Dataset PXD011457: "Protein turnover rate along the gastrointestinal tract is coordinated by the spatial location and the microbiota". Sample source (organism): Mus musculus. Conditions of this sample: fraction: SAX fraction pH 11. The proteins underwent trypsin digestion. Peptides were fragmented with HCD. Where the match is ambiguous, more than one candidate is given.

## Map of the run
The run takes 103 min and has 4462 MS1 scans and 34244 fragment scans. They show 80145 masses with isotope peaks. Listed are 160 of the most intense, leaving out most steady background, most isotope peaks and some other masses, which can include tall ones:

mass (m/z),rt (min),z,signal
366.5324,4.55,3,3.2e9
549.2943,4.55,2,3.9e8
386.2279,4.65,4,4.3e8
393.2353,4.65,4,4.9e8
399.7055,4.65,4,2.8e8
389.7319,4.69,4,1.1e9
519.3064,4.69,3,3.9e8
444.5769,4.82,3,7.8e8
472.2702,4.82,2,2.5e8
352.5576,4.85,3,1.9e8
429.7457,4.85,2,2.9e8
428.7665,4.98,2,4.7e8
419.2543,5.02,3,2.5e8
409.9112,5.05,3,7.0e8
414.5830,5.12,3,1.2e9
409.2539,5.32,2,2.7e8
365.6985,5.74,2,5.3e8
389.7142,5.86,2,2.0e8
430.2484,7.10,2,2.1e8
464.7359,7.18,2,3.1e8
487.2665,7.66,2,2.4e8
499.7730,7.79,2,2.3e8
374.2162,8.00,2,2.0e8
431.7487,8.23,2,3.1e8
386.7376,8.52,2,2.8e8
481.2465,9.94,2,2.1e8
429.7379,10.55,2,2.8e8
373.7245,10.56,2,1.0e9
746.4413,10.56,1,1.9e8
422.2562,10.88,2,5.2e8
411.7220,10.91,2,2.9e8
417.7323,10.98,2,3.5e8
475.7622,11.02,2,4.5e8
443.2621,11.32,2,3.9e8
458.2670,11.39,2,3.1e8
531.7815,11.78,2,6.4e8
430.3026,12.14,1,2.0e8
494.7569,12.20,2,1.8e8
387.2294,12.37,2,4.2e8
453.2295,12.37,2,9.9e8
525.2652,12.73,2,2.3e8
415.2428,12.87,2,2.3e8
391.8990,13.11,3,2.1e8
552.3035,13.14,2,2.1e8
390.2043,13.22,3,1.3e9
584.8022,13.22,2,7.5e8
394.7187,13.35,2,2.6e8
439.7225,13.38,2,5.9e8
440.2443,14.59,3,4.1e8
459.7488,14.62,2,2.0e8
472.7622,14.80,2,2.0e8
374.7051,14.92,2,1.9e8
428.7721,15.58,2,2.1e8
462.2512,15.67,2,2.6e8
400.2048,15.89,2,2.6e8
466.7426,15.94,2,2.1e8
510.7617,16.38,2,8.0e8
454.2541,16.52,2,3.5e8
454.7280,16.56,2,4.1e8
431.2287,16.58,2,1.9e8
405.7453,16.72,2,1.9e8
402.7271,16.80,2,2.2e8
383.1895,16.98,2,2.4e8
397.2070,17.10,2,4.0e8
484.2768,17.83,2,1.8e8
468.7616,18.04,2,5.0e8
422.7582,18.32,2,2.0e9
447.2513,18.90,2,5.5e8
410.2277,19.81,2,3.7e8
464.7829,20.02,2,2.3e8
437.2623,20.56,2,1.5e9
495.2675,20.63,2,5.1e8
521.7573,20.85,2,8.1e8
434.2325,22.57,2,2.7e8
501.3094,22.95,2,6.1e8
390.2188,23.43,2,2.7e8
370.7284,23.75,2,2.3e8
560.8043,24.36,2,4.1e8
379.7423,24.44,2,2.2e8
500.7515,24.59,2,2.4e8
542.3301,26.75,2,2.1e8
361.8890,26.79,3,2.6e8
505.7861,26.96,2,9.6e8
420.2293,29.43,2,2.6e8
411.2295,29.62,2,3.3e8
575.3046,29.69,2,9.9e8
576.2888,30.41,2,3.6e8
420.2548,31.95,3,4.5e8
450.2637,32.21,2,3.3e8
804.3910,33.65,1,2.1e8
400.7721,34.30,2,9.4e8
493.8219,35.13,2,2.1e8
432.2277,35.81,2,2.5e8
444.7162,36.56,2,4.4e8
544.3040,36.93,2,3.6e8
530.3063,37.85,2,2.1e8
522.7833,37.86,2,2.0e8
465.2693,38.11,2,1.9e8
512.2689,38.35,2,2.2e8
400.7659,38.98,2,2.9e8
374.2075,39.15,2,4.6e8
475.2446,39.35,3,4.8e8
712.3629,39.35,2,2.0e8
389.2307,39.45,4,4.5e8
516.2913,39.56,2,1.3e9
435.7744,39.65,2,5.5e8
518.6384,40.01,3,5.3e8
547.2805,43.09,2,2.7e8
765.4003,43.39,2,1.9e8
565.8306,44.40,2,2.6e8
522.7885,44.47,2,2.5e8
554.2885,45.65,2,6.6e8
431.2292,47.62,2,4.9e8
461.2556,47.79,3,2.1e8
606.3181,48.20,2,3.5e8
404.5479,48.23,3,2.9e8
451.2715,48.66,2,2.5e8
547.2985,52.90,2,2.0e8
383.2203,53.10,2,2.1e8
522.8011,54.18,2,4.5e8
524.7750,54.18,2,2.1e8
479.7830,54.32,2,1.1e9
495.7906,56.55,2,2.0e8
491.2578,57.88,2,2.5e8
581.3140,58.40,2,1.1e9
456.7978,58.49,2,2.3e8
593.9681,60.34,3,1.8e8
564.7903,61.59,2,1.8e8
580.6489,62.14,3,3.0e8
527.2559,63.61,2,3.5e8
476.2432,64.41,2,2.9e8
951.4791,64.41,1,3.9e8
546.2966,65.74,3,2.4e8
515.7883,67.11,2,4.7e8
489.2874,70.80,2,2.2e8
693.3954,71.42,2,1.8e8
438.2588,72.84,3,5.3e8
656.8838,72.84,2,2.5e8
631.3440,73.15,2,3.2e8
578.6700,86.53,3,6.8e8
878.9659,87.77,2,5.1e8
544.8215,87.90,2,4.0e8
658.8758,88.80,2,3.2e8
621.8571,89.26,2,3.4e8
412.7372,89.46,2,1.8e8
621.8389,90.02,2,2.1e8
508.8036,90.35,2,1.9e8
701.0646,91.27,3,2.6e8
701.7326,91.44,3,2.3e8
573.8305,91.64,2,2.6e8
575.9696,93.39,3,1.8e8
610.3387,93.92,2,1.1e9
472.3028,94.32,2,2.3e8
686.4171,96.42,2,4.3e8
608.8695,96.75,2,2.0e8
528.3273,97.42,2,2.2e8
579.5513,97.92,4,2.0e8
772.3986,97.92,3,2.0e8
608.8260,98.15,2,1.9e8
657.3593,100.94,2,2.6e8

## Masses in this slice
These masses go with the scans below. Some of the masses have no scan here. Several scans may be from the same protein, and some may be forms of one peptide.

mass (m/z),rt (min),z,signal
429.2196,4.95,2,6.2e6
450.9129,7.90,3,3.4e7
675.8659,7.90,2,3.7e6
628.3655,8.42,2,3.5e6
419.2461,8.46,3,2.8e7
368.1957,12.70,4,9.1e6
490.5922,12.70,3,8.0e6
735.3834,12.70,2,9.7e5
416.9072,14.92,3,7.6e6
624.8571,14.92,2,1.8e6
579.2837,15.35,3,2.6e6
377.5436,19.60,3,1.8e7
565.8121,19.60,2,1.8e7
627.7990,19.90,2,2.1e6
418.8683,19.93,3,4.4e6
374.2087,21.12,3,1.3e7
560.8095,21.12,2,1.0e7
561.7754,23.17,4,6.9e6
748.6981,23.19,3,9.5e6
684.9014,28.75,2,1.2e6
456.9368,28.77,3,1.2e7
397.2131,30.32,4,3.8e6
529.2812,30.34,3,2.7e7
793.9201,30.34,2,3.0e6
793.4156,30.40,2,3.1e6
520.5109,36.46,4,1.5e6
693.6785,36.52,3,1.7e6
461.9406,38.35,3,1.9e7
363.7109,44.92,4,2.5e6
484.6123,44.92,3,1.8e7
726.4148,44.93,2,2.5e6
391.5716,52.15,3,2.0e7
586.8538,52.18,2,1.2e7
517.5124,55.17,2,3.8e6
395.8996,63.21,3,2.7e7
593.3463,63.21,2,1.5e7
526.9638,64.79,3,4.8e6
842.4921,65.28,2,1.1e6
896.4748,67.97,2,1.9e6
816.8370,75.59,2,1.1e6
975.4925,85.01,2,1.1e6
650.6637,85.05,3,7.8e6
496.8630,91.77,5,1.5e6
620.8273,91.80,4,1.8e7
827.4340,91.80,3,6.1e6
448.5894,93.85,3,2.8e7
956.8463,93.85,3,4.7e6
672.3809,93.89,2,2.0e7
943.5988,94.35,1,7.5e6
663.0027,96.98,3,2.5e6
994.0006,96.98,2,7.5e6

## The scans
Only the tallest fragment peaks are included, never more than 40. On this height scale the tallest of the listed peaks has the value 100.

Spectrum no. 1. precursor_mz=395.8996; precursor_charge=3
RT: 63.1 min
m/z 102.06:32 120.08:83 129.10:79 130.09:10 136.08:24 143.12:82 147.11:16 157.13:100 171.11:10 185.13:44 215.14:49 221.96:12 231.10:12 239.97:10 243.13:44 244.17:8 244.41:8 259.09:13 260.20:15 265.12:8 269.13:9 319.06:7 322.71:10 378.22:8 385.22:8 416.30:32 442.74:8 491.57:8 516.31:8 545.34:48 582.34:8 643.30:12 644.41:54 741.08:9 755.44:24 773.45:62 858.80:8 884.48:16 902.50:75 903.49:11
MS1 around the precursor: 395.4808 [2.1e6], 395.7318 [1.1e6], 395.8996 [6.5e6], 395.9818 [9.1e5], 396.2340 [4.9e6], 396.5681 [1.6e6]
Explained peaks: 147.11 y1 | 260.20 y2 | 416.30 y3 | 545.34 y4 | 644.41 y5 | 322.71 y5 2+ | 773.45 y6 | 902.50 y7 | 171.11 b2 | 129.10 y1-H2O | 130.09 y1-NH3 | 755.44 y6-H2O | 378.22 y6-H2O 2+ | 884.48 y7-H2O | 442.74 y7-H2O 2+ | 143.12 a2 | 157.13 internal AL-CO | 185.13 internal AL | 215.14 internal LE-CO | 231.10 internal EE-CO | 243.13 internal LE | 259.09 internal EE | 385.22 internal VER | 102.06 Imm-E
Ranked matches:
1. VALEEVERLK (near certain, 99%)

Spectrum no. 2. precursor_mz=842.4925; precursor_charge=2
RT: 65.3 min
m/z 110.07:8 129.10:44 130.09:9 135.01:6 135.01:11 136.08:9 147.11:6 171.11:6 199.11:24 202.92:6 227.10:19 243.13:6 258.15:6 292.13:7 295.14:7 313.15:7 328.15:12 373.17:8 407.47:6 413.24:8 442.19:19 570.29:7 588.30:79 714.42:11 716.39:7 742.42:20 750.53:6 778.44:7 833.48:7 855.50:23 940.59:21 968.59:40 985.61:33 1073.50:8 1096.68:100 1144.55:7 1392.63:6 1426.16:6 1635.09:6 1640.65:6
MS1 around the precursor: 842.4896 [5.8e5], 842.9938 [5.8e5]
Explained peaks: 147.11 y1 | 588.30 y5 | 716.39 y6 | 742.42 b8 | 855.50 b9 | 968.59 b10 | 1096.68 b11 | 129.10 y1-H2O | 130.09 y1-NH3 | 258.15 y2-H2O | 373.17 y3-NH3 | 570.29 y5-H2O | 714.42 a8 | 940.59 a10 | 833.48 p-H2O 2+ | 171.11 internal GL | 199.11 internal PT | 295.14 internal PTN-H2O | 313.15 internal PTN | 442.19 internal PTNE
Ranked matches:
1. GRSSIAGLLLKPTNEK (very likely, 90%)

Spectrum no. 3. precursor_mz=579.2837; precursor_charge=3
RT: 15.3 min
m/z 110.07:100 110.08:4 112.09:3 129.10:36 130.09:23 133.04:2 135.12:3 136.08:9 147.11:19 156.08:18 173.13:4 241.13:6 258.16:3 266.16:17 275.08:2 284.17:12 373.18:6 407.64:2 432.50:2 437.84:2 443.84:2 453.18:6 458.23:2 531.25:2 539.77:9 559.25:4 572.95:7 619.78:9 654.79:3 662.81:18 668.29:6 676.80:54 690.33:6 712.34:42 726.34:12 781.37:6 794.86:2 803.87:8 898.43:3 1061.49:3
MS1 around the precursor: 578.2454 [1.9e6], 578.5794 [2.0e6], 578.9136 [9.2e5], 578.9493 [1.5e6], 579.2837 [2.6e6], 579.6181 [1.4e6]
Explained peaks: 147.11 y1 | 284.17 y2 | 258.16 b2 | 373.18 b3 | 559.25 b5 | 458.23 b8 2+ | 539.77 b9 2+ | 619.78 b10 2+ | 676.80 b11 2+ | 726.34 b12 2+ | 794.86 b13 2+ | 129.10 y1-H2O | 130.09 y1-NH3 | 266.16 y2-H2O | 241.13 b2-NH3 | 898.43 b8-NH3 | 1061.49 b9-NH3 | 531.25 b9-NH3 2+ | 668.29 b11-NH3 2+ | 572.95 p-H2O 3+ | 275.08 internal C[Carbamidomethyl]N | 110.07 Imm-H | 112.09 Imm-R-NH3 | 133.04 Imm-C(cam) | 136.08 Imm-Y
Ranked matches:
1. TRDGERTVYC[Carbamidomethyl]NVHK via the M+1 peak (near certain, 99%)

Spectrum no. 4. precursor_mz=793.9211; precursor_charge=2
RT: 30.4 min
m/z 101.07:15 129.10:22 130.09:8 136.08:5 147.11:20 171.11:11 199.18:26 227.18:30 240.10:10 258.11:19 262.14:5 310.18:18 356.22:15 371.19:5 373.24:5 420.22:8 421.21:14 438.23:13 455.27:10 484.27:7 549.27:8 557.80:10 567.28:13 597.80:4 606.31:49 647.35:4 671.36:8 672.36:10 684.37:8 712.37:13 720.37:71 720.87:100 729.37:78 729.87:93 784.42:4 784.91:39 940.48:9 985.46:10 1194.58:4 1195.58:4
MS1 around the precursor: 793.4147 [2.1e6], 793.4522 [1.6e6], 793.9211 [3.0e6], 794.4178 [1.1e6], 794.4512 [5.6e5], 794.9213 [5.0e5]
Explained peaks: 147.11 y1 | 262.14 y2 | 171.11 b2 | 455.27 b4 | 712.37 b7 | 940.48 b9 | 606.31 b11 2+ | 720.37 b13 2+ | 129.10 y1-H2O | 130.09 y1-NH3 | 1194.58 b11-NH3 | 597.80 b11-NH3 2+ | 684.37 a7 | 784.42 p-H2O 2+ | 784.91 p-NH3 2+ | 240.10 internal AGE-H2O | 258.11 internal AGE | 101.07 Imm-Q | 720.87 b13 2+ 13C | 1195.58 b11-NH3 13C
Ranked matches:
1. VAQRAGEVERDLDK via the M+1 peak (near certain, 99%)

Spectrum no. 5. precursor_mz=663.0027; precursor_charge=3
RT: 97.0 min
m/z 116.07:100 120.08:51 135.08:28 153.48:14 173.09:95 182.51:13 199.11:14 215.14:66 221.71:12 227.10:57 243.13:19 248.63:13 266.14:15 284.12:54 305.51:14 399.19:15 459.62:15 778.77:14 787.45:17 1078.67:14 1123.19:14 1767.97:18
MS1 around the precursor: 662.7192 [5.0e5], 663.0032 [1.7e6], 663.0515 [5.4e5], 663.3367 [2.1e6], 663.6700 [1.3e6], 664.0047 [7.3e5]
Explained peaks: 116.07 y1 | 173.09 y2 | 399.19 y4 | 243.13 b2 | 284.12 y3-H2O | 215.14 a2 | 199.11 internal PE-CO | 227.10 internal PE | 120.08 Imm-F
Ranked matches:
1. ELIFQETARFQPGAPEGP (toss-up, 60%)
2. another sequence or form (toss-up, 40%)

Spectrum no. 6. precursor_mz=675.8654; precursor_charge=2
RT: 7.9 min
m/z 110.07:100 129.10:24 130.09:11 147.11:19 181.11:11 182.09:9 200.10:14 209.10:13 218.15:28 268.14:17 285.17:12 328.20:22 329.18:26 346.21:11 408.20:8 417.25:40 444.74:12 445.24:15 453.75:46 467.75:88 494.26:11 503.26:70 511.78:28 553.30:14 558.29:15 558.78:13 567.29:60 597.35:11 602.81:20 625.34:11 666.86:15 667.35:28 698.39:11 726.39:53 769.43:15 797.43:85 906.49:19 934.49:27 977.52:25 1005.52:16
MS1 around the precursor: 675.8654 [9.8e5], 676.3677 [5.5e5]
Explained peaks: 147.11 y1 | 218.15 y2 | 346.21 y3 | 417.25 y4 | 625.34 y6 | 285.17 b2 | 597.35 b5 | 726.39 b6 | 797.43 b7 | 934.49 b8 | 467.75 b8 2+ | 1005.52 b9 | 503.26 b9 2+ | 567.29 b10 2+ | 602.81 b11 2+ | 129.10 y1-H2O | 130.09 y1-NH3 | 328.20 y3-H2O | 329.18 y3-NH3 | 268.14 b2-NH3 | 494.26 b9-H2O 2+ | 558.29 b10-H2O 2+ | 558.78 b10-NH3 2+ | 698.39 a6 | 769.43 a7 | 906.49 a8 | 977.52 a9 | 666.86 p-H2O 2+ | 667.35 p-NH3 2+ | 181.11 internal AH-CO | 200.10 internal AQ | 209.10 internal AH | 408.20 internal AHAQ | 110.07 Imm-H
Ranked matches:
1. QRQLAEAHAQAK (near certain, 99%)

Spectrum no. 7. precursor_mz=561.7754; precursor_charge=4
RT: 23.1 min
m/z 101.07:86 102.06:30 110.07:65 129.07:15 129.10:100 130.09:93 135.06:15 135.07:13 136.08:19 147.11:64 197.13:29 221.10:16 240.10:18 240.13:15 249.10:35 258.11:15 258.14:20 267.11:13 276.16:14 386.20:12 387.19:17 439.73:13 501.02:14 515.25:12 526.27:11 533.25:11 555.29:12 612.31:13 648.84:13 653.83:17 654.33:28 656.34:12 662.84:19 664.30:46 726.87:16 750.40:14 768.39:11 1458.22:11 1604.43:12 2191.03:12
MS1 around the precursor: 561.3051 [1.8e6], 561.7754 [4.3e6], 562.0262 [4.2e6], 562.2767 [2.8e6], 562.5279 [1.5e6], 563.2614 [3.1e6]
Explained peaks: 147.11 y1 | 276.16 y2 | 533.25 y4 | 664.30 y5 | 656.34 b5 | 662.84 b10 2+ | 726.87 b11 2+ | 129.10 y1-H2O | 130.09 y1-NH3 | 258.14 y2-H2O | 386.20 y3-H2O | 387.19 y3-NH3 | 515.25 y4-H2O | 526.27 b8-NH3 2+ | 653.83 b10-H2O 2+ | 654.33 b10-NH3 2+ | 101.07 a1 | 240.10 internal EQ-H2O | 258.11 internal EQ | 102.06 Imm-E
Ranked matches:
1. QLREEQQRQQQQMEQEK (very likely, 90%)

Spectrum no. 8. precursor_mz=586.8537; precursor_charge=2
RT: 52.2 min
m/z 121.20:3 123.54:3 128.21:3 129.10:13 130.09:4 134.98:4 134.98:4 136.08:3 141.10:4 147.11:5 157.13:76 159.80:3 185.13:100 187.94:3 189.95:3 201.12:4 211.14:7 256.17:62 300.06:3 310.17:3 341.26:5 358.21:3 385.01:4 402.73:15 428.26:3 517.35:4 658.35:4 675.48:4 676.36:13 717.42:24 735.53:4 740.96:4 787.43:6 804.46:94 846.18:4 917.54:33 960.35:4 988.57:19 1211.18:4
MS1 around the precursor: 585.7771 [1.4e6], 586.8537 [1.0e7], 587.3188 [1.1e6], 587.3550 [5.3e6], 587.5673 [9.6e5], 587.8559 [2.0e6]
Explained peaks: 147.11 y1 | 517.35 y4 | 717.42 y6 | 804.46 y7 | 402.73 y7 2+ | 917.54 y8 | 988.57 y9 | 185.13 b2 | 256.17 b3 | 129.10 y1-H2O | 130.09 y1-NH3 | 787.43 y7-NH3 | 157.13 a2 | 201.12 internal IS
Ranked matches:
1. LAAISEATRLK (near certain, 99%)

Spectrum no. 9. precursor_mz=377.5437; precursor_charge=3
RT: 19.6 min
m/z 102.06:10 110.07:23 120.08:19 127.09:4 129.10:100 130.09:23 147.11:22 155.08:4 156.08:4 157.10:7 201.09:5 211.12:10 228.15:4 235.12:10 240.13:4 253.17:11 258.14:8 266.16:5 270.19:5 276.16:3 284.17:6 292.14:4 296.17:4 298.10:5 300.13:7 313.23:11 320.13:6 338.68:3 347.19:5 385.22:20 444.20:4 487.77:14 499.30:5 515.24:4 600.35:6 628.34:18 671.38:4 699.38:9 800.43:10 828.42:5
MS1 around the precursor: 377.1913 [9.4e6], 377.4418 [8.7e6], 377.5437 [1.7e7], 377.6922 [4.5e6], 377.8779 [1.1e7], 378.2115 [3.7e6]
Explained peaks: 147.11 y1 | 276.16 y2 | 347.19 y3 | 487.77 y9 2+ | 157.10 b2 | 130.09 y1-NH3 | 258.14 y2-H2O | 129.10 a2 | 201.09 internal AE | 228.15 internal AR | 270.19 internal RL | 102.06 Imm-E
Ranked matches:
1. GVARLSAEAEK (very likely, 90%)

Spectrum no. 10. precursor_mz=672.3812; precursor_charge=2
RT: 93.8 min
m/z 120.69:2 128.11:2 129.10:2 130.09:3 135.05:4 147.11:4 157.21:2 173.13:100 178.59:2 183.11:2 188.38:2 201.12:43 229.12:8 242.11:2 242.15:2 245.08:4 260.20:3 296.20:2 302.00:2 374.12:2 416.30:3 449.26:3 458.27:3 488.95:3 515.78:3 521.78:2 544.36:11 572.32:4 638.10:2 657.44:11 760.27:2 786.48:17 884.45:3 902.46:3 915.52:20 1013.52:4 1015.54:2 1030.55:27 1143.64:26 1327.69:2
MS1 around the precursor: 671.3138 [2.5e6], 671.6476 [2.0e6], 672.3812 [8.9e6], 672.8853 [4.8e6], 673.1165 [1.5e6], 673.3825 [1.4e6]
Explained peaks: 147.11 y1 | 260.20 y2 | 416.30 y3 | 544.36 y4 | 657.44 y5 | 786.48 y6 | 915.52 y7 | 458.27 y7 2+ | 1030.55 y8 | 515.78 y8 2+ | 1143.64 y9 | 572.32 y9 2+ | 201.12 b2 | 129.10 y1-H2O | 130.09 y1-NH3 | 449.26 y7-H2O 2+ | 1013.52 y8-NH3 | 183.11 b2-H2O | 296.20 b3-H2O | 173.13 a2 | 229.12 internal LD | 242.15 internal LQ | 245.08 internal DE | 374.12 internal DEE
Ranked matches:
1. SILDEELQRLK (near certain, 99%)

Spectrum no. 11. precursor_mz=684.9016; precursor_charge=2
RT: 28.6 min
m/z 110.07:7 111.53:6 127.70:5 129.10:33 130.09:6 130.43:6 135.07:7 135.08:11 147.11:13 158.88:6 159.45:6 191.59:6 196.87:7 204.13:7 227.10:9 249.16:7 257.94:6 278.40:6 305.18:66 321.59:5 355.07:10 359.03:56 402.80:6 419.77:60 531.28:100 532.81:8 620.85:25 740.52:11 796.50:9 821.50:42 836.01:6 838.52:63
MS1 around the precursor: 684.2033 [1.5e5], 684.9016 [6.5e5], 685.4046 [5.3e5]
Explained peaks: 147.11 y1 | 204.13 y2 | 305.18 y3 | 531.28 y5 | 838.52 b7 | 419.77 b7 2+ | 532.81 b9 2+ | 129.10 y1-H2O | 130.09 y1-NH3 | 821.50 b7-NH3 | 227.10 internal PE
Ranked matches:
1. RRVVIVDPETGK (very likely, 90%)

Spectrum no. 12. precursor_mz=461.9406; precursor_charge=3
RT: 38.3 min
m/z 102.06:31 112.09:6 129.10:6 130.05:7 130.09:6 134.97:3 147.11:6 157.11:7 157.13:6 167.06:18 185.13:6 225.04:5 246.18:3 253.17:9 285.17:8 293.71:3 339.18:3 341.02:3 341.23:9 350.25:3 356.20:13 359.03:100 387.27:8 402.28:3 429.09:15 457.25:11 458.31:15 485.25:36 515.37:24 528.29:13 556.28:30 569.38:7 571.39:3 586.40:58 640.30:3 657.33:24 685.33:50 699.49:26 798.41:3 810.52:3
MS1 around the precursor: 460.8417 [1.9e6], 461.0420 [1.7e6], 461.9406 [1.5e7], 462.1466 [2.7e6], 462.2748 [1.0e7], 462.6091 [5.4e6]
Explained peaks: 147.11 y1 | 246.18 y2 | 402.28 y3 | 515.37 y4 | 586.40 y5 | 293.71 y5 2+ | 699.49 y6 | 350.25 y6 2+ | 285.17 b2 | 356.20 b3 | 485.25 b4 | 556.28 b5 | 685.33 b6 | 798.41 b7 | 129.10 y1-H2O | 130.09 y1-NH3 | 569.38 y5-NH3 | 810.52 y7-H2O | 339.18 b3-NH3 | 457.25 a4 | 528.29 a5 | 657.33 a6 | 157.13 internal LA-CO | 185.13 internal LA | 341.23 internal ALR | 102.06 Imm-E | 112.09 Imm-R-NH3
Ranked matches:
1. RQAEAELALRVK (near certain, 99%)

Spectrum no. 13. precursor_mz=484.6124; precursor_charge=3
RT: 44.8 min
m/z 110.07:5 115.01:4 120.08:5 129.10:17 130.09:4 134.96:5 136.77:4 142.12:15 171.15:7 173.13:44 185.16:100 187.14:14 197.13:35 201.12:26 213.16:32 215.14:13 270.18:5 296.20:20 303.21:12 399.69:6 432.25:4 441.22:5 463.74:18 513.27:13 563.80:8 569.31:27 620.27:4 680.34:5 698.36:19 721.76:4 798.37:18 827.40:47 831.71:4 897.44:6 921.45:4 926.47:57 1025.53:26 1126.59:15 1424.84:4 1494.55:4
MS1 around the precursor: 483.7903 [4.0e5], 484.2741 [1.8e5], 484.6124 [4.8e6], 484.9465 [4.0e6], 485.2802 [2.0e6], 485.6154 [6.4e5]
Explained peaks: 303.21 y2 | 432.25 y3 | 569.31 y4 | 698.36 y5 | 827.40 y6 | 926.47 y7 | 463.74 y7 2+ | 1025.53 y8 | 513.27 y8 2+ | 1126.59 y9 | 563.80 y9 2+ | 213.16 b2 | 129.10 y1-H2O | 130.09 y1-NH3 | 680.34 y5-H2O | 185.16 a2 | 173.13 internal TV-CO | 187.14 internal IT-CO | 197.13 internal IT-H2O | 201.12 internal TV | 215.14 internal IT | 110.07 Imm-H
Ranked matches:
1. IVITVVEEHERK (near certain, 99%)

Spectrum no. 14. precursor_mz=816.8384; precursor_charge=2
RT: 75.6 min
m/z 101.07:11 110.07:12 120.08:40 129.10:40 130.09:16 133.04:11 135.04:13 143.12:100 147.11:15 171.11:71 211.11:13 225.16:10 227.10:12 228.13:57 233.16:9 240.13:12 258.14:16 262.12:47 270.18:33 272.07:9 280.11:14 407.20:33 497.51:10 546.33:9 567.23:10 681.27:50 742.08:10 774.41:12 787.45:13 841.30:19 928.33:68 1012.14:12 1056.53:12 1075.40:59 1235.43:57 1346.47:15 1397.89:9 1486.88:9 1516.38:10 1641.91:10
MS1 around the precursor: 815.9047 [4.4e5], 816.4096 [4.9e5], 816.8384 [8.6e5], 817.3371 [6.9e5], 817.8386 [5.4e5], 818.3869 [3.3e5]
Explained peaks: 147.11 y1 | 407.20 y3 | 567.23 y4 | 681.27 y6 | 841.30 y7 | 928.33 y8 | 1075.40 y9 | 1235.43 y10 | 171.11 b2 | 270.18 b3 | 129.10 y1-H2O | 130.09 y1-NH3 | 258.14 y2-H2O | 1346.47 y11-NH3 | 143.12 a2 | 228.13 internal VQ | 101.07 Imm-Q | 120.08 Imm-F | 133.04 Imm-C(cam)
Ranked matches:
1. GIVQC[Carbamidomethyl]FSC[Carbamidomethyl]GGC[Carbamidomethyl]MEK (near certain, 99%)

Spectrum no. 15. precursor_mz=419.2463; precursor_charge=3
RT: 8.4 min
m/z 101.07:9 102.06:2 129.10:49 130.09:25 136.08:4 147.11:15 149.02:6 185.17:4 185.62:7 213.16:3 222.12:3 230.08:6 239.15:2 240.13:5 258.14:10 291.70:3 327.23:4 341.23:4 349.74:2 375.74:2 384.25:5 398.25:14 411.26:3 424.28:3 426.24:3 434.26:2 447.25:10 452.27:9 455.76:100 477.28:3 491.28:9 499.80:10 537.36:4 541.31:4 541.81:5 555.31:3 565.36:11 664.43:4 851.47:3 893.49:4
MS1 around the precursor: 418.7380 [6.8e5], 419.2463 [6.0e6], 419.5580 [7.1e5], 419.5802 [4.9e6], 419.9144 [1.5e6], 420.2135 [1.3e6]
Explained peaks: 147.11 y1 | 185.62 b3 2+ | 291.70 b5 2+ | 341.23 b6 2+ | 398.25 b7 2+ | 455.76 b8 2+ | 491.28 b9 2+ | 555.31 b10 2+ | 129.10 y1-H2O | 130.09 y1-NH3 | 258.14 y2-NH3 | 541.31 y10-H2O 2+ | 452.27 b4-NH3 | 565.36 b5-NH3 | 664.43 b6-NH3 | 893.49 b8-NH3 | 447.25 b8-NH3 2+ | 185.17 internal VL-CO | 213.16 internal VL | 230.08 internal ND | 101.07 Imm-Q
Ranked matches:
1. RGRVLVNDAQK (near certain, 99%)

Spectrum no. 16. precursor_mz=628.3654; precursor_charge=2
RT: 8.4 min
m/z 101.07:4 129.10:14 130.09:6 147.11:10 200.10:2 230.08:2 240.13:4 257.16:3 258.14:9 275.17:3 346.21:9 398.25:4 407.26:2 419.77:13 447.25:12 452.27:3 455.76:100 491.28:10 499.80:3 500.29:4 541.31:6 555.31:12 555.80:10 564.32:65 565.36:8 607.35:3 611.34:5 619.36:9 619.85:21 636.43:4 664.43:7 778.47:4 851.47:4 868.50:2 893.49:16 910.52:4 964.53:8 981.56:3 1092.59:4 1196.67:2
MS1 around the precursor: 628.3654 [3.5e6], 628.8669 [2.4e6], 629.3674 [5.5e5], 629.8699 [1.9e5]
Same neutral mass as scan 15, in a different charge state and at about the same time. Recurring here: that scan's b7 2+, b8 2+, b9 2+, b10 2+ and y1.
Explained peaks: 147.11 y1 | 275.17 y2 | 346.21 y3 | 398.25 b7 2+ | 910.52 b8 | 455.76 b8 2+ | 981.56 b9 | 491.28 b9 2+ | 555.31 b10 2+ | 129.10 y1-H2O | 130.09 y1-NH3 | 257.16 y2-H2O | 258.14 y2-NH3 | 541.31 y10-H2O 2+ | 452.27 b4-NH3 | 565.36 b5-NH3 | 664.43 b6-NH3 | 778.47 b7-NH3 | 893.49 b8-NH3 | 447.25 b8-NH3 2+ | 964.53 b9-NH3 | 1092.59 b10-NH3 | 619.36 p-H2O 2+ | 619.85 p-NH3 2+ | 200.10 internal AQ | 230.08 internal ND | 101.07 Imm-Q
Ranked matches:
1. RGRVLVNDAQK (very likely, 90%)

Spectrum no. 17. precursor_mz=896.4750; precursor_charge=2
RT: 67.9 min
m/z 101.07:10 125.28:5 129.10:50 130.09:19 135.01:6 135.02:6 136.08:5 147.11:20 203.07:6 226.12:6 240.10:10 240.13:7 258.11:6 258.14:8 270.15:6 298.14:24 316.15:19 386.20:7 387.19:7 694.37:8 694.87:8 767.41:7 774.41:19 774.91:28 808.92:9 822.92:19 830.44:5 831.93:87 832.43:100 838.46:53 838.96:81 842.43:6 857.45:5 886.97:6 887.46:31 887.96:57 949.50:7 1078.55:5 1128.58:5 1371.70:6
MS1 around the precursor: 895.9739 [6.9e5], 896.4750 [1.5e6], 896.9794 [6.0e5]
Explained peaks: 147.11 y1 | 949.50 y7 | 1078.55 y8 | 838.46 y13 2+ | 203.07 b2 | 316.15 b3 | 842.43 b7 | 694.37 b11 2+ | 822.92 b13 2+ | 129.10 y1-H2O | 130.09 y1-NH3 | 258.14 y2-H2O | 386.20 y3-H2O | 387.19 y3-NH3 | 298.14 b3-H2O | 1128.58 b9-NH3 | 886.97 p-H2O 2+ | 887.46 p-NH3 2+ | 101.07 Imm-Q | 694.87 b11 2+ 13C | 838.96 y13 2+ 13C | 887.96 p-NH3 2+ 13C
Ranked matches:
1. DSLLQRERFIEQEK via the M+1 peak (near certain, 99%)

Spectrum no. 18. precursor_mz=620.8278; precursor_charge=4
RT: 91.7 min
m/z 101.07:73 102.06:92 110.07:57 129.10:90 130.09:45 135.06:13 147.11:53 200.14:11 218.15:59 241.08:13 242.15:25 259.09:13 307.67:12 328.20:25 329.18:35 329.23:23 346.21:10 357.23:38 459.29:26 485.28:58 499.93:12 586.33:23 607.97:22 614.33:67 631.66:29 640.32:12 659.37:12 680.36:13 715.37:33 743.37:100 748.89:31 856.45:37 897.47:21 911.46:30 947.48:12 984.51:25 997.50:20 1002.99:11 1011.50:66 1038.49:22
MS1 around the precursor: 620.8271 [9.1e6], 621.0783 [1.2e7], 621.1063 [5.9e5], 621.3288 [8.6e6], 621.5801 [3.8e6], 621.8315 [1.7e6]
Explained peaks: 147.11 y1 | 218.15 y2 | 346.21 y3 | 459.29 y4 | 659.37 y6 | 680.36 y12 2+ | 748.89 y13 2+ | 357.23 b3 | 485.28 b4 | 614.33 b5 | 307.67 b5 2+ | 743.37 b6 | 856.45 b7 | 984.51 b8 | 911.46 b15 2+ | 607.97 b15 3+ | 631.66 b16 3+ | 1011.50 b17 2+ | 129.10 y1-H2O | 130.09 y1-NH3 | 200.14 y2-H2O | 328.20 y3-H2O | 329.18 y3-NH3 | 1002.99 b17-NH3 2+ | 329.23 a3 | 586.33 a5 | 715.37 a6 | 241.08 internal EE-H2O | 242.15 internal IQ | 259.09 internal EE | 101.07 Imm-Q | 102.06 Imm-E | 110.07 Imm-H
Ranked matches:
1. RSIQEELQHLRQSSEAEIQAK (near certain, 99%)

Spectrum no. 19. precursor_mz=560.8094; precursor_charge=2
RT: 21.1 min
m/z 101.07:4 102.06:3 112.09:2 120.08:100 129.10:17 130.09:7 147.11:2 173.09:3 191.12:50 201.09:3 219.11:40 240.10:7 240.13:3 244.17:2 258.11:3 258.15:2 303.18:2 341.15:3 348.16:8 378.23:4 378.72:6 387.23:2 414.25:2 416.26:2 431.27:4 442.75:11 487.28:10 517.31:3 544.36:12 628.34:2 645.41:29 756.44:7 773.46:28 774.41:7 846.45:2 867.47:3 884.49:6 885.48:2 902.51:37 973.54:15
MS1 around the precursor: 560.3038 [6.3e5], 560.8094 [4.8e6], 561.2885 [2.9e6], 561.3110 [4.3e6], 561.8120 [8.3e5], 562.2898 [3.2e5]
Explained peaks: 147.11 y1 | 431.27 y3 | 544.36 y4 | 645.41 y5 | 773.46 y6 | 387.23 y6 2+ | 902.51 y7 | 973.54 y8 | 487.28 y8 2+ | 219.11 b2 | 348.16 b3 | 846.45 b7 | 129.10 y1-H2O | 130.09 y1-NH3 | 258.15 y2-NH3 | 414.25 y3-NH3 | 756.44 y6-NH3 | 378.23 y6-H2O 2+ | 378.72 y6-NH3 2+ | 884.49 y7-H2O | 885.48 y7-NH3 | 442.75 y7-H2O 2+ | 191.12 a2 | 173.09 internal AE-CO | 201.09 internal AE | 240.10 internal EQ-H2O | 258.11 internal EQ | 101.07 Imm-Q | 102.06 Imm-E | 112.09 Imm-R-NH3 | 120.08 Imm-F
Ranked matches:
1. FAEQTLRQK (near certain, 99%)

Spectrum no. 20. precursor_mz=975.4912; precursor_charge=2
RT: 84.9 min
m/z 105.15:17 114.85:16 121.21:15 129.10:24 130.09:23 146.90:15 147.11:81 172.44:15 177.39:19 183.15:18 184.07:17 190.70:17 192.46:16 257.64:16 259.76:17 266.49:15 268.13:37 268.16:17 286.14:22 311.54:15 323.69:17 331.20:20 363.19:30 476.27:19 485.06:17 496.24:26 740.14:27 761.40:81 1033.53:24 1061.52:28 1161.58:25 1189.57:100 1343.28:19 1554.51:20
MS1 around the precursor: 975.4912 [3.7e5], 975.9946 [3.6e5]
Explained peaks: 147.11 y1 | 363.19 y3 | 476.27 y4 | 761.40 y7 | 1061.52 b9 | 1189.57 b10 | 129.10 y1-H2O | 130.09 y1-NH3 | 1033.53 a9 | 1161.58 a10 | 268.13 internal PST-H2O | 286.14 internal PST
Ranked matches:
1. EAGC[Carbamidomethyl]RFINLQPSTLTDK (very likely, 90%)

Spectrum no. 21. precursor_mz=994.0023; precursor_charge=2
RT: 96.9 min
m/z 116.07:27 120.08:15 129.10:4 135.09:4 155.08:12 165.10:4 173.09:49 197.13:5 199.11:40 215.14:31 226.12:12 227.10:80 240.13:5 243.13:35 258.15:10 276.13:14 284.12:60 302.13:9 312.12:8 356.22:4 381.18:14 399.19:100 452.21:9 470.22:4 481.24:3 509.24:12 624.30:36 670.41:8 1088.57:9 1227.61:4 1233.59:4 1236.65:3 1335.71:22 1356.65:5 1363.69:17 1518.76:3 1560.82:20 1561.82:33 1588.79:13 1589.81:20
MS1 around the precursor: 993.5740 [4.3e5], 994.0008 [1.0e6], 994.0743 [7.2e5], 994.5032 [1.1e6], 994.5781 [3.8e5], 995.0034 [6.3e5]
Explained peaks: 116.07 y1 | 173.09 y2 | 302.13 y3 | 399.19 y4 | 470.22 y5 | 624.30 y7 | 1227.61 y12 | 1356.65 y13 | 243.13 b2 | 356.22 b3 | 1088.57 b9 | 1363.69 b11 | 155.08 y2-H2O | 284.12 y3-H2O | 381.18 y4-H2O | 452.21 y5-H2O | 509.24 y6-H2O | 215.14 a2 | 1335.71 a11 | 199.11 internal PE-CO | 226.12 internal QP | 227.10 internal PE | 276.13 internal FQ | 120.08 Imm-F
Ranked matches:
1. ELIFQETARFQPGAPEGP (near certain, 99%)

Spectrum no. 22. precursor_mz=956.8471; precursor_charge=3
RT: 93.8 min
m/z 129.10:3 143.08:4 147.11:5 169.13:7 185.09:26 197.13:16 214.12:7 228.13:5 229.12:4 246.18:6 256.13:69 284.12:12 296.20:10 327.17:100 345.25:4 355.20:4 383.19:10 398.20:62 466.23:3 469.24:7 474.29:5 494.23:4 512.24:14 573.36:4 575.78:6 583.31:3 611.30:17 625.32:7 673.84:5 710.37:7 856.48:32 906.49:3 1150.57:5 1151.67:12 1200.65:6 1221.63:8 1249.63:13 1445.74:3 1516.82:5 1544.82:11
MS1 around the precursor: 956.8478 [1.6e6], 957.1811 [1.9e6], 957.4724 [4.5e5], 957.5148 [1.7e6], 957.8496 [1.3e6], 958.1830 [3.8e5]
Explained peaks: 147.11 y1 | 246.18 y2 | 345.25 y3 | 474.29 y4 | 573.36 y5 | 856.48 y8 | 1151.67 y11 | 1200.65 y26 2+ | 185.09 b2 | 256.13 b3 | 327.17 b4 | 398.20 b5 | 469.24 b6 | 129.10 y1-H2O | 228.13 a3 | 143.08 internal AA | 169.13 internal VP-CO | 197.13 internal VP | 214.12 internal AAA | 229.12 internal EV | 284.12 internal GEP | 296.20 internal VVP | 383.19 internal VPGE | 512.24 internal PGEVE | 611.30 internal PGEVEV
Ranked matches:
1. [Acetyl]-AAAAAAPGGGGGEPRGTAGVVPVVPGEVEVVK (very likely, 90%)

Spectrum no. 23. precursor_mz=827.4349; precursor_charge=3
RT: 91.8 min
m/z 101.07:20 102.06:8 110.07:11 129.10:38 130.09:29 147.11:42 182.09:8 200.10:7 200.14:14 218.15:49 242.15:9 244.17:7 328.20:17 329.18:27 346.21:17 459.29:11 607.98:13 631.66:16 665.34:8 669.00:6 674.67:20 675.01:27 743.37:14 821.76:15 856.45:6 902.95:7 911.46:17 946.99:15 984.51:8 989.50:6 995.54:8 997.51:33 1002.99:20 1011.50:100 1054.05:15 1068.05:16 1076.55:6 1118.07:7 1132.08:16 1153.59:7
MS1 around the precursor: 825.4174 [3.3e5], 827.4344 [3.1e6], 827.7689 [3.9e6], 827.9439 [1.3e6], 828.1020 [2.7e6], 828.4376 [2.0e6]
The same neutral mass as scan 18, in a different charge state and at about the same time. The peaks in common include scan 18's b7, b8, b15 2+, b17 2+, y1, y2, y3 and y4.
Explained peaks: 147.11 y1 | 218.15 y2 | 346.21 y3 | 459.29 y4 | 743.37 b6 | 856.45 b7 | 984.51 b8 | 911.46 b15 2+ | 946.99 b16 2+ | 1011.50 b17 2+ | 1068.05 b18 2+ | 1132.08 b19 2+ | 129.10 y1-H2O | 130.09 y1-NH3 | 200.14 y2-H2O | 328.20 y3-H2O | 329.18 y3-NH3 | 989.50 y17-H2O 2+ | 1153.59 y20-H2O 2+ | 902.95 b15-NH3 2+ | 1002.99 b17-NH3 2+ | 821.76 p-NH3 3+ | 200.10 internal QA | 242.15 internal IQ | 101.07 Imm-Q | 102.06 Imm-E | 110.07 Imm-H
Ranked matches:
1. RSIQEELQHLRQSSEAEIQAK (very likely, 90%)

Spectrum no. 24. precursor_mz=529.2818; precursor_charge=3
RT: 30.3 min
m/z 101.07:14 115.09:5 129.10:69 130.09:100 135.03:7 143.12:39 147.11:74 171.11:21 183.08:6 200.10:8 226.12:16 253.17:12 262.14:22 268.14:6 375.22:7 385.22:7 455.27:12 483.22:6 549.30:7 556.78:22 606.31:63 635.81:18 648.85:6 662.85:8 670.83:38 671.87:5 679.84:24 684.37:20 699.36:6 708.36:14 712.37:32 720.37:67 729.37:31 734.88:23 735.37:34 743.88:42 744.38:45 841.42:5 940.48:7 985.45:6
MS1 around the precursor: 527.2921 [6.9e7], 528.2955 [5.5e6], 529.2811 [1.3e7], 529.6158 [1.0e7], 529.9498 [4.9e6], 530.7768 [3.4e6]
Explained peaks: 147.11 y1 | 262.14 y2 | 375.22 y3 | 708.36 y12 2+ | 743.88 y13 2+ | 171.11 b2 | 455.27 b4 | 712.37 b7 | 940.48 b9 | 606.31 b11 2+ | 662.85 b12 2+ | 720.37 b13 2+ | 129.10 y1-H2O | 130.09 y1-NH3 | 699.36 y12-H2O 2+ | 734.88 y13-H2O 2+ | 735.37 y13-NH3 2+ | 143.12 a2 | 684.37 a7 | 200.10 internal AQ | 385.22 internal VER | 101.07 Imm-Q | 744.38 y13 2+ 13C
Ranked matches:
1. VAQRAGEVERDLDK (near certain, 99%)

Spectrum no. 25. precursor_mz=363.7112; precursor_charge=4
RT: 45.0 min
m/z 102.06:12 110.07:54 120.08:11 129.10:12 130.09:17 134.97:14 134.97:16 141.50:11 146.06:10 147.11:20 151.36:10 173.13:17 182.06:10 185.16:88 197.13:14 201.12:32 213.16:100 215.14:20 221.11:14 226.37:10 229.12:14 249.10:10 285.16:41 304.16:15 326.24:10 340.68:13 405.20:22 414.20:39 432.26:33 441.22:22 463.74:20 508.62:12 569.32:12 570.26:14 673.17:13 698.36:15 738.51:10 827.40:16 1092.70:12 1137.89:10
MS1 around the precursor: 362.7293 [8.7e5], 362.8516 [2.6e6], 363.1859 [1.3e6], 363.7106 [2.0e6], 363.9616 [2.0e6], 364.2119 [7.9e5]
The same neutral mass as scan 13, in a different charge state and at about the same time. Shared peaks include scan 13's b2, y3, y4, y5, y6 and y7 2+.
Explained peaks: 147.11 y1 | 432.26 y3 | 569.32 y4 | 285.16 y4 2+ | 698.36 y5 | 827.40 y6 | 414.20 y6 2+ | 463.74 y7 2+ | 213.16 b2 | 326.24 b3 | 129.10 y1-H2O | 130.09 y1-NH3 | 340.68 y5-H2O 2+ | 405.20 y6-H2O 2+ | 185.16 a2 | 173.13 internal TV-CO | 197.13 internal IT-H2O | 201.12 internal TV | 215.14 internal IT | 229.12 internal VE | 102.06 Imm-E | 110.07 Imm-H
Ranked matches:
1. IVITVVEEHERK (near certain, 99%)

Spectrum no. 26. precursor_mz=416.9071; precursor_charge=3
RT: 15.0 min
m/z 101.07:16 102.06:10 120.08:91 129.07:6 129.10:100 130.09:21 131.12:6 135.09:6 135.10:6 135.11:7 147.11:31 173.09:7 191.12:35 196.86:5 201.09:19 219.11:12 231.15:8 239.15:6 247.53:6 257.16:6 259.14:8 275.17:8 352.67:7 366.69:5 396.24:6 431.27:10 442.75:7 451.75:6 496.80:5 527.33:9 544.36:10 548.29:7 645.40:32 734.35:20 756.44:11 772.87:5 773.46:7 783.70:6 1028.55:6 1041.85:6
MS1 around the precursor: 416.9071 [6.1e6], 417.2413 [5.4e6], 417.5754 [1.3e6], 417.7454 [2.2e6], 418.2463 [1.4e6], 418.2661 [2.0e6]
Relative to scan 19, the neutral mass is about 128.10 Da heavier. Shared peaks include that scan's y1, y3, y4, y5 and y6.
Explained peaks: 147.11 y1 | 275.17 y2 | 431.27 y3 | 544.36 y4 | 645.40 y5 | 773.46 y6 | 451.75 y7 2+ | 129.10 y1-H2O | 130.09 y1-NH3 | 257.16 y2-H2O | 527.33 y4-NH3 | 756.44 y6-NH3 | 442.75 y7-H2O 2+ | 259.14 b2-NH3 | 173.09 internal AE-CO | 191.12 internal FA-CO | 201.09 internal AE | 219.11 internal FA | 101.07 Imm-Q | 102.06 Imm-E | 120.08 Imm-F
Ranked matches:
1. KFAEQTLRQK (near certain, 99%)

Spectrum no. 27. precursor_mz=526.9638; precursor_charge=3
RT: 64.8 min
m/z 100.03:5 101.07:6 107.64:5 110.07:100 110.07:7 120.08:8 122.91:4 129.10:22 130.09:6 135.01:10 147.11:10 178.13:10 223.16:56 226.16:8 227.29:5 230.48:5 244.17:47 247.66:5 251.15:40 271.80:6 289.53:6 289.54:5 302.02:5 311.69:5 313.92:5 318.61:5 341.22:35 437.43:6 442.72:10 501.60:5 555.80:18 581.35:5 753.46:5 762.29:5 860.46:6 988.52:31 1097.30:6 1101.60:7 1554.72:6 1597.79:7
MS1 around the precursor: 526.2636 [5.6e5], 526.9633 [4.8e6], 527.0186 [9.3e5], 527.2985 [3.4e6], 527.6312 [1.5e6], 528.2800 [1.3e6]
Explained peaks: 147.11 y1 | 244.17 y2 | 341.22 y3 | 251.15 b2 | 442.72 b7 2+ | 555.80 b9 2+ | 129.10 y1-H2O | 130.09 y1-NH3 | 226.16 y2-H2O | 223.16 a2 | 101.07 Imm-Q | 110.07 Imm-H | 120.08 Imm-F
Ranked matches:
1. HLFENSRLLQPPK (near certain, 99%)

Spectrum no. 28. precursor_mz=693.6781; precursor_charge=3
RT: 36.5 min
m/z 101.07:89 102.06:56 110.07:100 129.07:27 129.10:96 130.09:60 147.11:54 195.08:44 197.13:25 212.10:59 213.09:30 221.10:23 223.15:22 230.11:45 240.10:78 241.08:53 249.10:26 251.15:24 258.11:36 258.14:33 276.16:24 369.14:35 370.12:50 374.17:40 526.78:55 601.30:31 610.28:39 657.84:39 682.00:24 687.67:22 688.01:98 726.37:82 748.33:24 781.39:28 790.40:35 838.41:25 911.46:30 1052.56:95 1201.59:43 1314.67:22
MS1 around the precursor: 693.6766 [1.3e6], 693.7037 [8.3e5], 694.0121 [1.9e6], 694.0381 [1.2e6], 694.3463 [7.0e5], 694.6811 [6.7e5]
Explained peaks: 147.11 y1 | 276.16 y2 | 1201.59 y9 | 601.30 y9 2+ | 1314.67 y10 | 657.84 y10 2+ | 726.37 y11 2+ | 790.40 y12 2+ | 911.46 y14 2+ | 258.11 b2 | 838.41 b13 2+ | 129.10 y1-H2O | 130.09 y1-NH3 | 258.14 y2-H2O | 781.39 y12-H2O 2+ | 240.10 b2-H2O | 241.08 b2-NH3 | 369.14 b3-H2O | 370.12 b3-NH3 | 610.28 b5-H2O | 748.33 b6-NH3 | 374.17 b6-H2O 2+ | 101.07 a1 | 230.11 a2 | 687.67 p-H2O 3+ | 688.01 p-NH3 3+ | 223.15 internal HL-CO | 251.15 internal HL | 102.06 Imm-E | 110.07 Imm-H
Ranked matches:
1. QEELQHLEQQRQQQEK (near certain, 99%)

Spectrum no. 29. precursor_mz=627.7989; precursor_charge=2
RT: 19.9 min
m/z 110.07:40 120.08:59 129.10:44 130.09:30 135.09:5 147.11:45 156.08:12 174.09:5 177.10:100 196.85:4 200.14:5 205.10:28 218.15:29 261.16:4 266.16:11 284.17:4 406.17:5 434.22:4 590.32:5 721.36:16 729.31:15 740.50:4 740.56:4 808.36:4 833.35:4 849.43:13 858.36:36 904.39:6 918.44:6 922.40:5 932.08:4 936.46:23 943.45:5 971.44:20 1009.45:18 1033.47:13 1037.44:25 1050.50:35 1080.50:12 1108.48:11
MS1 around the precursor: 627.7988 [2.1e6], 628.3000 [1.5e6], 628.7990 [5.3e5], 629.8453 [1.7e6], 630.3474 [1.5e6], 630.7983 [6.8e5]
Explained peaks: 147.11 y1 | 218.15 y2 | 434.22 y4 | 590.32 y5 | 721.36 y6 | 849.43 y7 | 936.46 y8 | 1050.50 y9 | 205.10 b2 | 406.17 b4 | 1037.44 b9 | 1108.48 b10 | 129.10 y1-H2O | 130.09 y1-NH3 | 200.14 y2-H2O | 918.44 y8-H2O | 1033.47 y9-NH3 | 177.10 a2 | 1009.45 a9 | 120.08 Imm-F
Ranked matches:
1. GFNSQMRSEAK (near certain, 99%)

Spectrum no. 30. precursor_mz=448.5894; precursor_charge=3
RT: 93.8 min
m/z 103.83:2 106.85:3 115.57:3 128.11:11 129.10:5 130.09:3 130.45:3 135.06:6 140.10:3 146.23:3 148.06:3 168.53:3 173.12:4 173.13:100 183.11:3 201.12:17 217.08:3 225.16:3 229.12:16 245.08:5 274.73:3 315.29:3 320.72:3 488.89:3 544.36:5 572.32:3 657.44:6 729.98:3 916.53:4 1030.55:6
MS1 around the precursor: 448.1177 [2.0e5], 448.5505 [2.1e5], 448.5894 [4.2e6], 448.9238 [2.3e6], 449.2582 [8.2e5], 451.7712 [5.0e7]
Same neutral mass as scan 10, at another charge and at about the same time. Recurring here: that scan's b2, y4, y5, y8 and y9 2+.
Explained peaks: 544.36 y4 | 657.44 y5 | 1030.55 y8 | 572.32 y9 2+ | 201.12 b2 | 129.10 y1-H2O | 130.09 y1-NH3 | 183.11 b2-H2O | 173.13 a2 | 217.08 internal DE-CO | 229.12 internal LD | 245.08 internal DE
Ranked matches:
1. SILDEELQRLK (very likely, 90%)

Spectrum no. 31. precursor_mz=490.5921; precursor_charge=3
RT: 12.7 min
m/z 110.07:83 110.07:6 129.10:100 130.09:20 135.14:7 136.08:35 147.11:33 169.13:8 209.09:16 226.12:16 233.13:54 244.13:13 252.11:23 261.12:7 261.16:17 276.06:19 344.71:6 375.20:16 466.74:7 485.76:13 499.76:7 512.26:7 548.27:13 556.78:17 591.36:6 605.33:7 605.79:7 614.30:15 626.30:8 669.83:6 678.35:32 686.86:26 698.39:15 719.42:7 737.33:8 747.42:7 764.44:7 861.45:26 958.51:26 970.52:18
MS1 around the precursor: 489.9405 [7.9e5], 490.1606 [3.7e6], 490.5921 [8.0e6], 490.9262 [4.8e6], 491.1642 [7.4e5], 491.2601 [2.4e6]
Explained peaks: 147.11 y1 | 261.16 y2 | 375.20 y3 | 512.26 y4 | 626.30 y5 | 605.33 y10 2+ | 686.86 y11 2+ | 261.12 b2 | 958.51 b8 | 129.10 y1-H2O | 130.09 y1-NH3 | 244.13 y2-NH3 | 737.33 y6-NH3 | 678.35 y11-NH3 2+ | 698.39 b6-H2O | 233.13 a2 | 252.11 internal NH | 110.07 Imm-H | 136.08 Imm-Y
Ranked matches:
1. PYLRSVQNHNNK (near certain, 99%)

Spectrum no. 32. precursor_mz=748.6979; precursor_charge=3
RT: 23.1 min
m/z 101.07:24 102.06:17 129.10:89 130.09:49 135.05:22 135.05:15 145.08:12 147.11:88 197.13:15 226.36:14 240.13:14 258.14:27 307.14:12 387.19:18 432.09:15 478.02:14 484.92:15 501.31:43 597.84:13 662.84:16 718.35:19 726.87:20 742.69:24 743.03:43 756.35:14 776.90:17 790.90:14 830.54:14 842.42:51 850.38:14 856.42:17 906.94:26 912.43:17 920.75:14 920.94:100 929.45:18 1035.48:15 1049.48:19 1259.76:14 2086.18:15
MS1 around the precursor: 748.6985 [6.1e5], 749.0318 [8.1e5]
Same neutral mass as scan 7, at another charge and at about the same time. Shared peaks include that scan's b10 2+, b11 2+ and y1.
Explained peaks: 147.11 y1 | 662.84 b10 2+ | 726.87 b11 2+ | 790.90 b12 2+ | 856.42 b13 2+ | 920.94 b14 2+ | 1049.48 b16 2+ | 129.10 y1-H2O | 130.09 y1-NH3 | 258.14 y2-H2O | 387.19 y3-NH3 | 718.35 b11-NH3 2+ | 912.43 b14-NH3 2+ | 101.07 a1 | 742.69 p-H2O 3+ | 743.03 p-NH3 3+ | 102.06 Imm-E
Ranked matches:
1. QLREEQQRQQQQMEQEK (very likely, 90%)

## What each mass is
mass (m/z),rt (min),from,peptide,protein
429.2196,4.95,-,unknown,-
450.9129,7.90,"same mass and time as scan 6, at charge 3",QRQLAEAHAQAK,Plec
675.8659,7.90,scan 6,QRQLAEAHAQAK,Plec
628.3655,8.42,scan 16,RGRVLVNDAQK,Trim28
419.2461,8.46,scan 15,RGRVLVNDAQK,Trim28
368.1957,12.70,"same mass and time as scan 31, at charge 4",PYLRSVQNHNNK,Cltc
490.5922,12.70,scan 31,PYLRSVQNHNNK,Cltc
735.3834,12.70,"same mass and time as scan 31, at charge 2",PYLRSVQNHNNK,Cltc
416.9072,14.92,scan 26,KFAEQTLRQK,Plec
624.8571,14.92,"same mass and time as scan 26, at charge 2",KFAEQTLRQK,Plec
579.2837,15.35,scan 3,TRDGERTVYC[Carbamidomethyl]NVHK via the M+1 peak,Trim28
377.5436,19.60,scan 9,GVARLSAEAEK,Plec
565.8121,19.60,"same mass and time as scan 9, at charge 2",GVARLSAEAEK,Plec
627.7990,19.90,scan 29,GFNSQMRSEAK,Naip1 (or a close relative)
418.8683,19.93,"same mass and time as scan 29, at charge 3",GFNSQMRSEAK,Naip1 (or a close relative)
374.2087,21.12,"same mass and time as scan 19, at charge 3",FAEQTLRQK,Plec
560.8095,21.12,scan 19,FAEQTLRQK,Plec
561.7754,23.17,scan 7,QLREEQQRQQQQMEQEK,Plec
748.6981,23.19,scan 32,QLREEQQRQQQQMEQEK,Plec
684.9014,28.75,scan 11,RRVVIVDPETGK,Plec
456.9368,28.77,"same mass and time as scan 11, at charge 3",RRVVIVDPETGK,Plec
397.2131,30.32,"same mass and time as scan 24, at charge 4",VAQRAGEVERDLDK,Plec
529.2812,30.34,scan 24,VAQRAGEVERDLDK,Plec
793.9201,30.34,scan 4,VAQRAGEVERDLDK via the M+1 peak,Plec
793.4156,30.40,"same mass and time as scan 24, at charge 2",VAQRAGEVERDLDK,Plec
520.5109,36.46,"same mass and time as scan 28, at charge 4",QEELQHLEQQRQQQEK,Plec
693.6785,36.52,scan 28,QEELQHLEQQRQQQEK,Plec
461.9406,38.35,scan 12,RQAEAELALRVK,Plec
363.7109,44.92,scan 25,IVITVVEEHERK,Plec
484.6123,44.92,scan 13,IVITVVEEHERK,Plec
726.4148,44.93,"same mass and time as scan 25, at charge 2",IVITVVEEHERK,Plec
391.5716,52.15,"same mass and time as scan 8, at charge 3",LAAISEATRLK,Plec
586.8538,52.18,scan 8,LAAISEATRLK,Plec
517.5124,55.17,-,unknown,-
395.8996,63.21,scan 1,VALEEVERLK,Plec
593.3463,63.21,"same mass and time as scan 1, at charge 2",VALEEVERLK,Plec
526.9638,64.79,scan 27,HLFENSRLLQPPK,Atad1
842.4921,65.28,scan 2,GRSSIAGLLLKPTNEK,Plec
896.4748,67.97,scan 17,DSLLQRERFIEQEK via the M+1 peak,Plec
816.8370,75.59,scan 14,GIVQC[Carbamidomethyl]FSC[Carbamidomethyl]GGC[Carbamidomethyl]MEK,Naip1
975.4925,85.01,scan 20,EAGC[Carbamidomethyl]RFINLQPSTLTDK,Atad1
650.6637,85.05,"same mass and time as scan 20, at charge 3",EAGC[Carbamidomethyl]RFINLQPSTLTDK,Atad1
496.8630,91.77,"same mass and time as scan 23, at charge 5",RSIQEELQHLRQSSEAEIQAK,Plec
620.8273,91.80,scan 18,RSIQEELQHLRQSSEAEIQAK,Plec
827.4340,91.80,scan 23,RSIQEELQHLRQSSEAEIQAK,Plec
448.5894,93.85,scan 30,SILDEELQRLK,Plec
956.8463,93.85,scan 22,[Acetyl]-AAAAAAPGGGGGEPRGTAGVVPVVPGEVEVVK,Mapk3
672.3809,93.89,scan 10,SILDEELQRLK,Plec
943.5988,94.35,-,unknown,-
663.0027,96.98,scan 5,ELIFQETARFQPGAPEGP (uncertain),"Mapk3, if the peptide is right"
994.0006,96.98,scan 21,ELIFQETARFQPGAPEGP,Mapk3

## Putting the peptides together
- Scans 1, 2, 4, 6, 7, 8, 9, 10, 11, 12, 13, 17, 18, 19, 23, 24, 25, 26, 28, 30 and 32: 16 peptides of Plectin (Plec, Q9QXS1). These scans cover residues 579-592, 1184-1194, 1517-1528, 1561-1581, 1656-1667, 1984-1994, 2151-2160, 2317-2326, 2348-2358, 2645-2658, 2674-2690, 2715-2730, 2838-2853, 3102-3113 and 4283-4294 of its 4691 residues.
- Scans 3, 15 and 16: 2 peptides of Transcription intermediary factor 1-beta (Trim28, Q62318). These scans cover residues 201-214 and 310-320 of its 834 residues.
- Scans 14 and 29: 2 peptides of Baculoviral IAP repeat-containing protein 1a (Naip1, Q9QWK5). These scans cover residues 52-62 and 311-324 of its 1403 residues. 1 of the peptides could also come from a close relative.
- Scans 20 and 27: 2 peptides of Outer mitochondrial transmembrane helix translocase (Atad1, Q9D5T0). These scans cover residues 115-127 and 149-165 of its 361 residues.
- Scans 21 and 22: 2 peptides of Mitogen-activated protein kinase 3 (Mapk3, Q63844). These scans cover residues 2-33 and 363-380 of its 380 residues. Scan 5 may belong here too.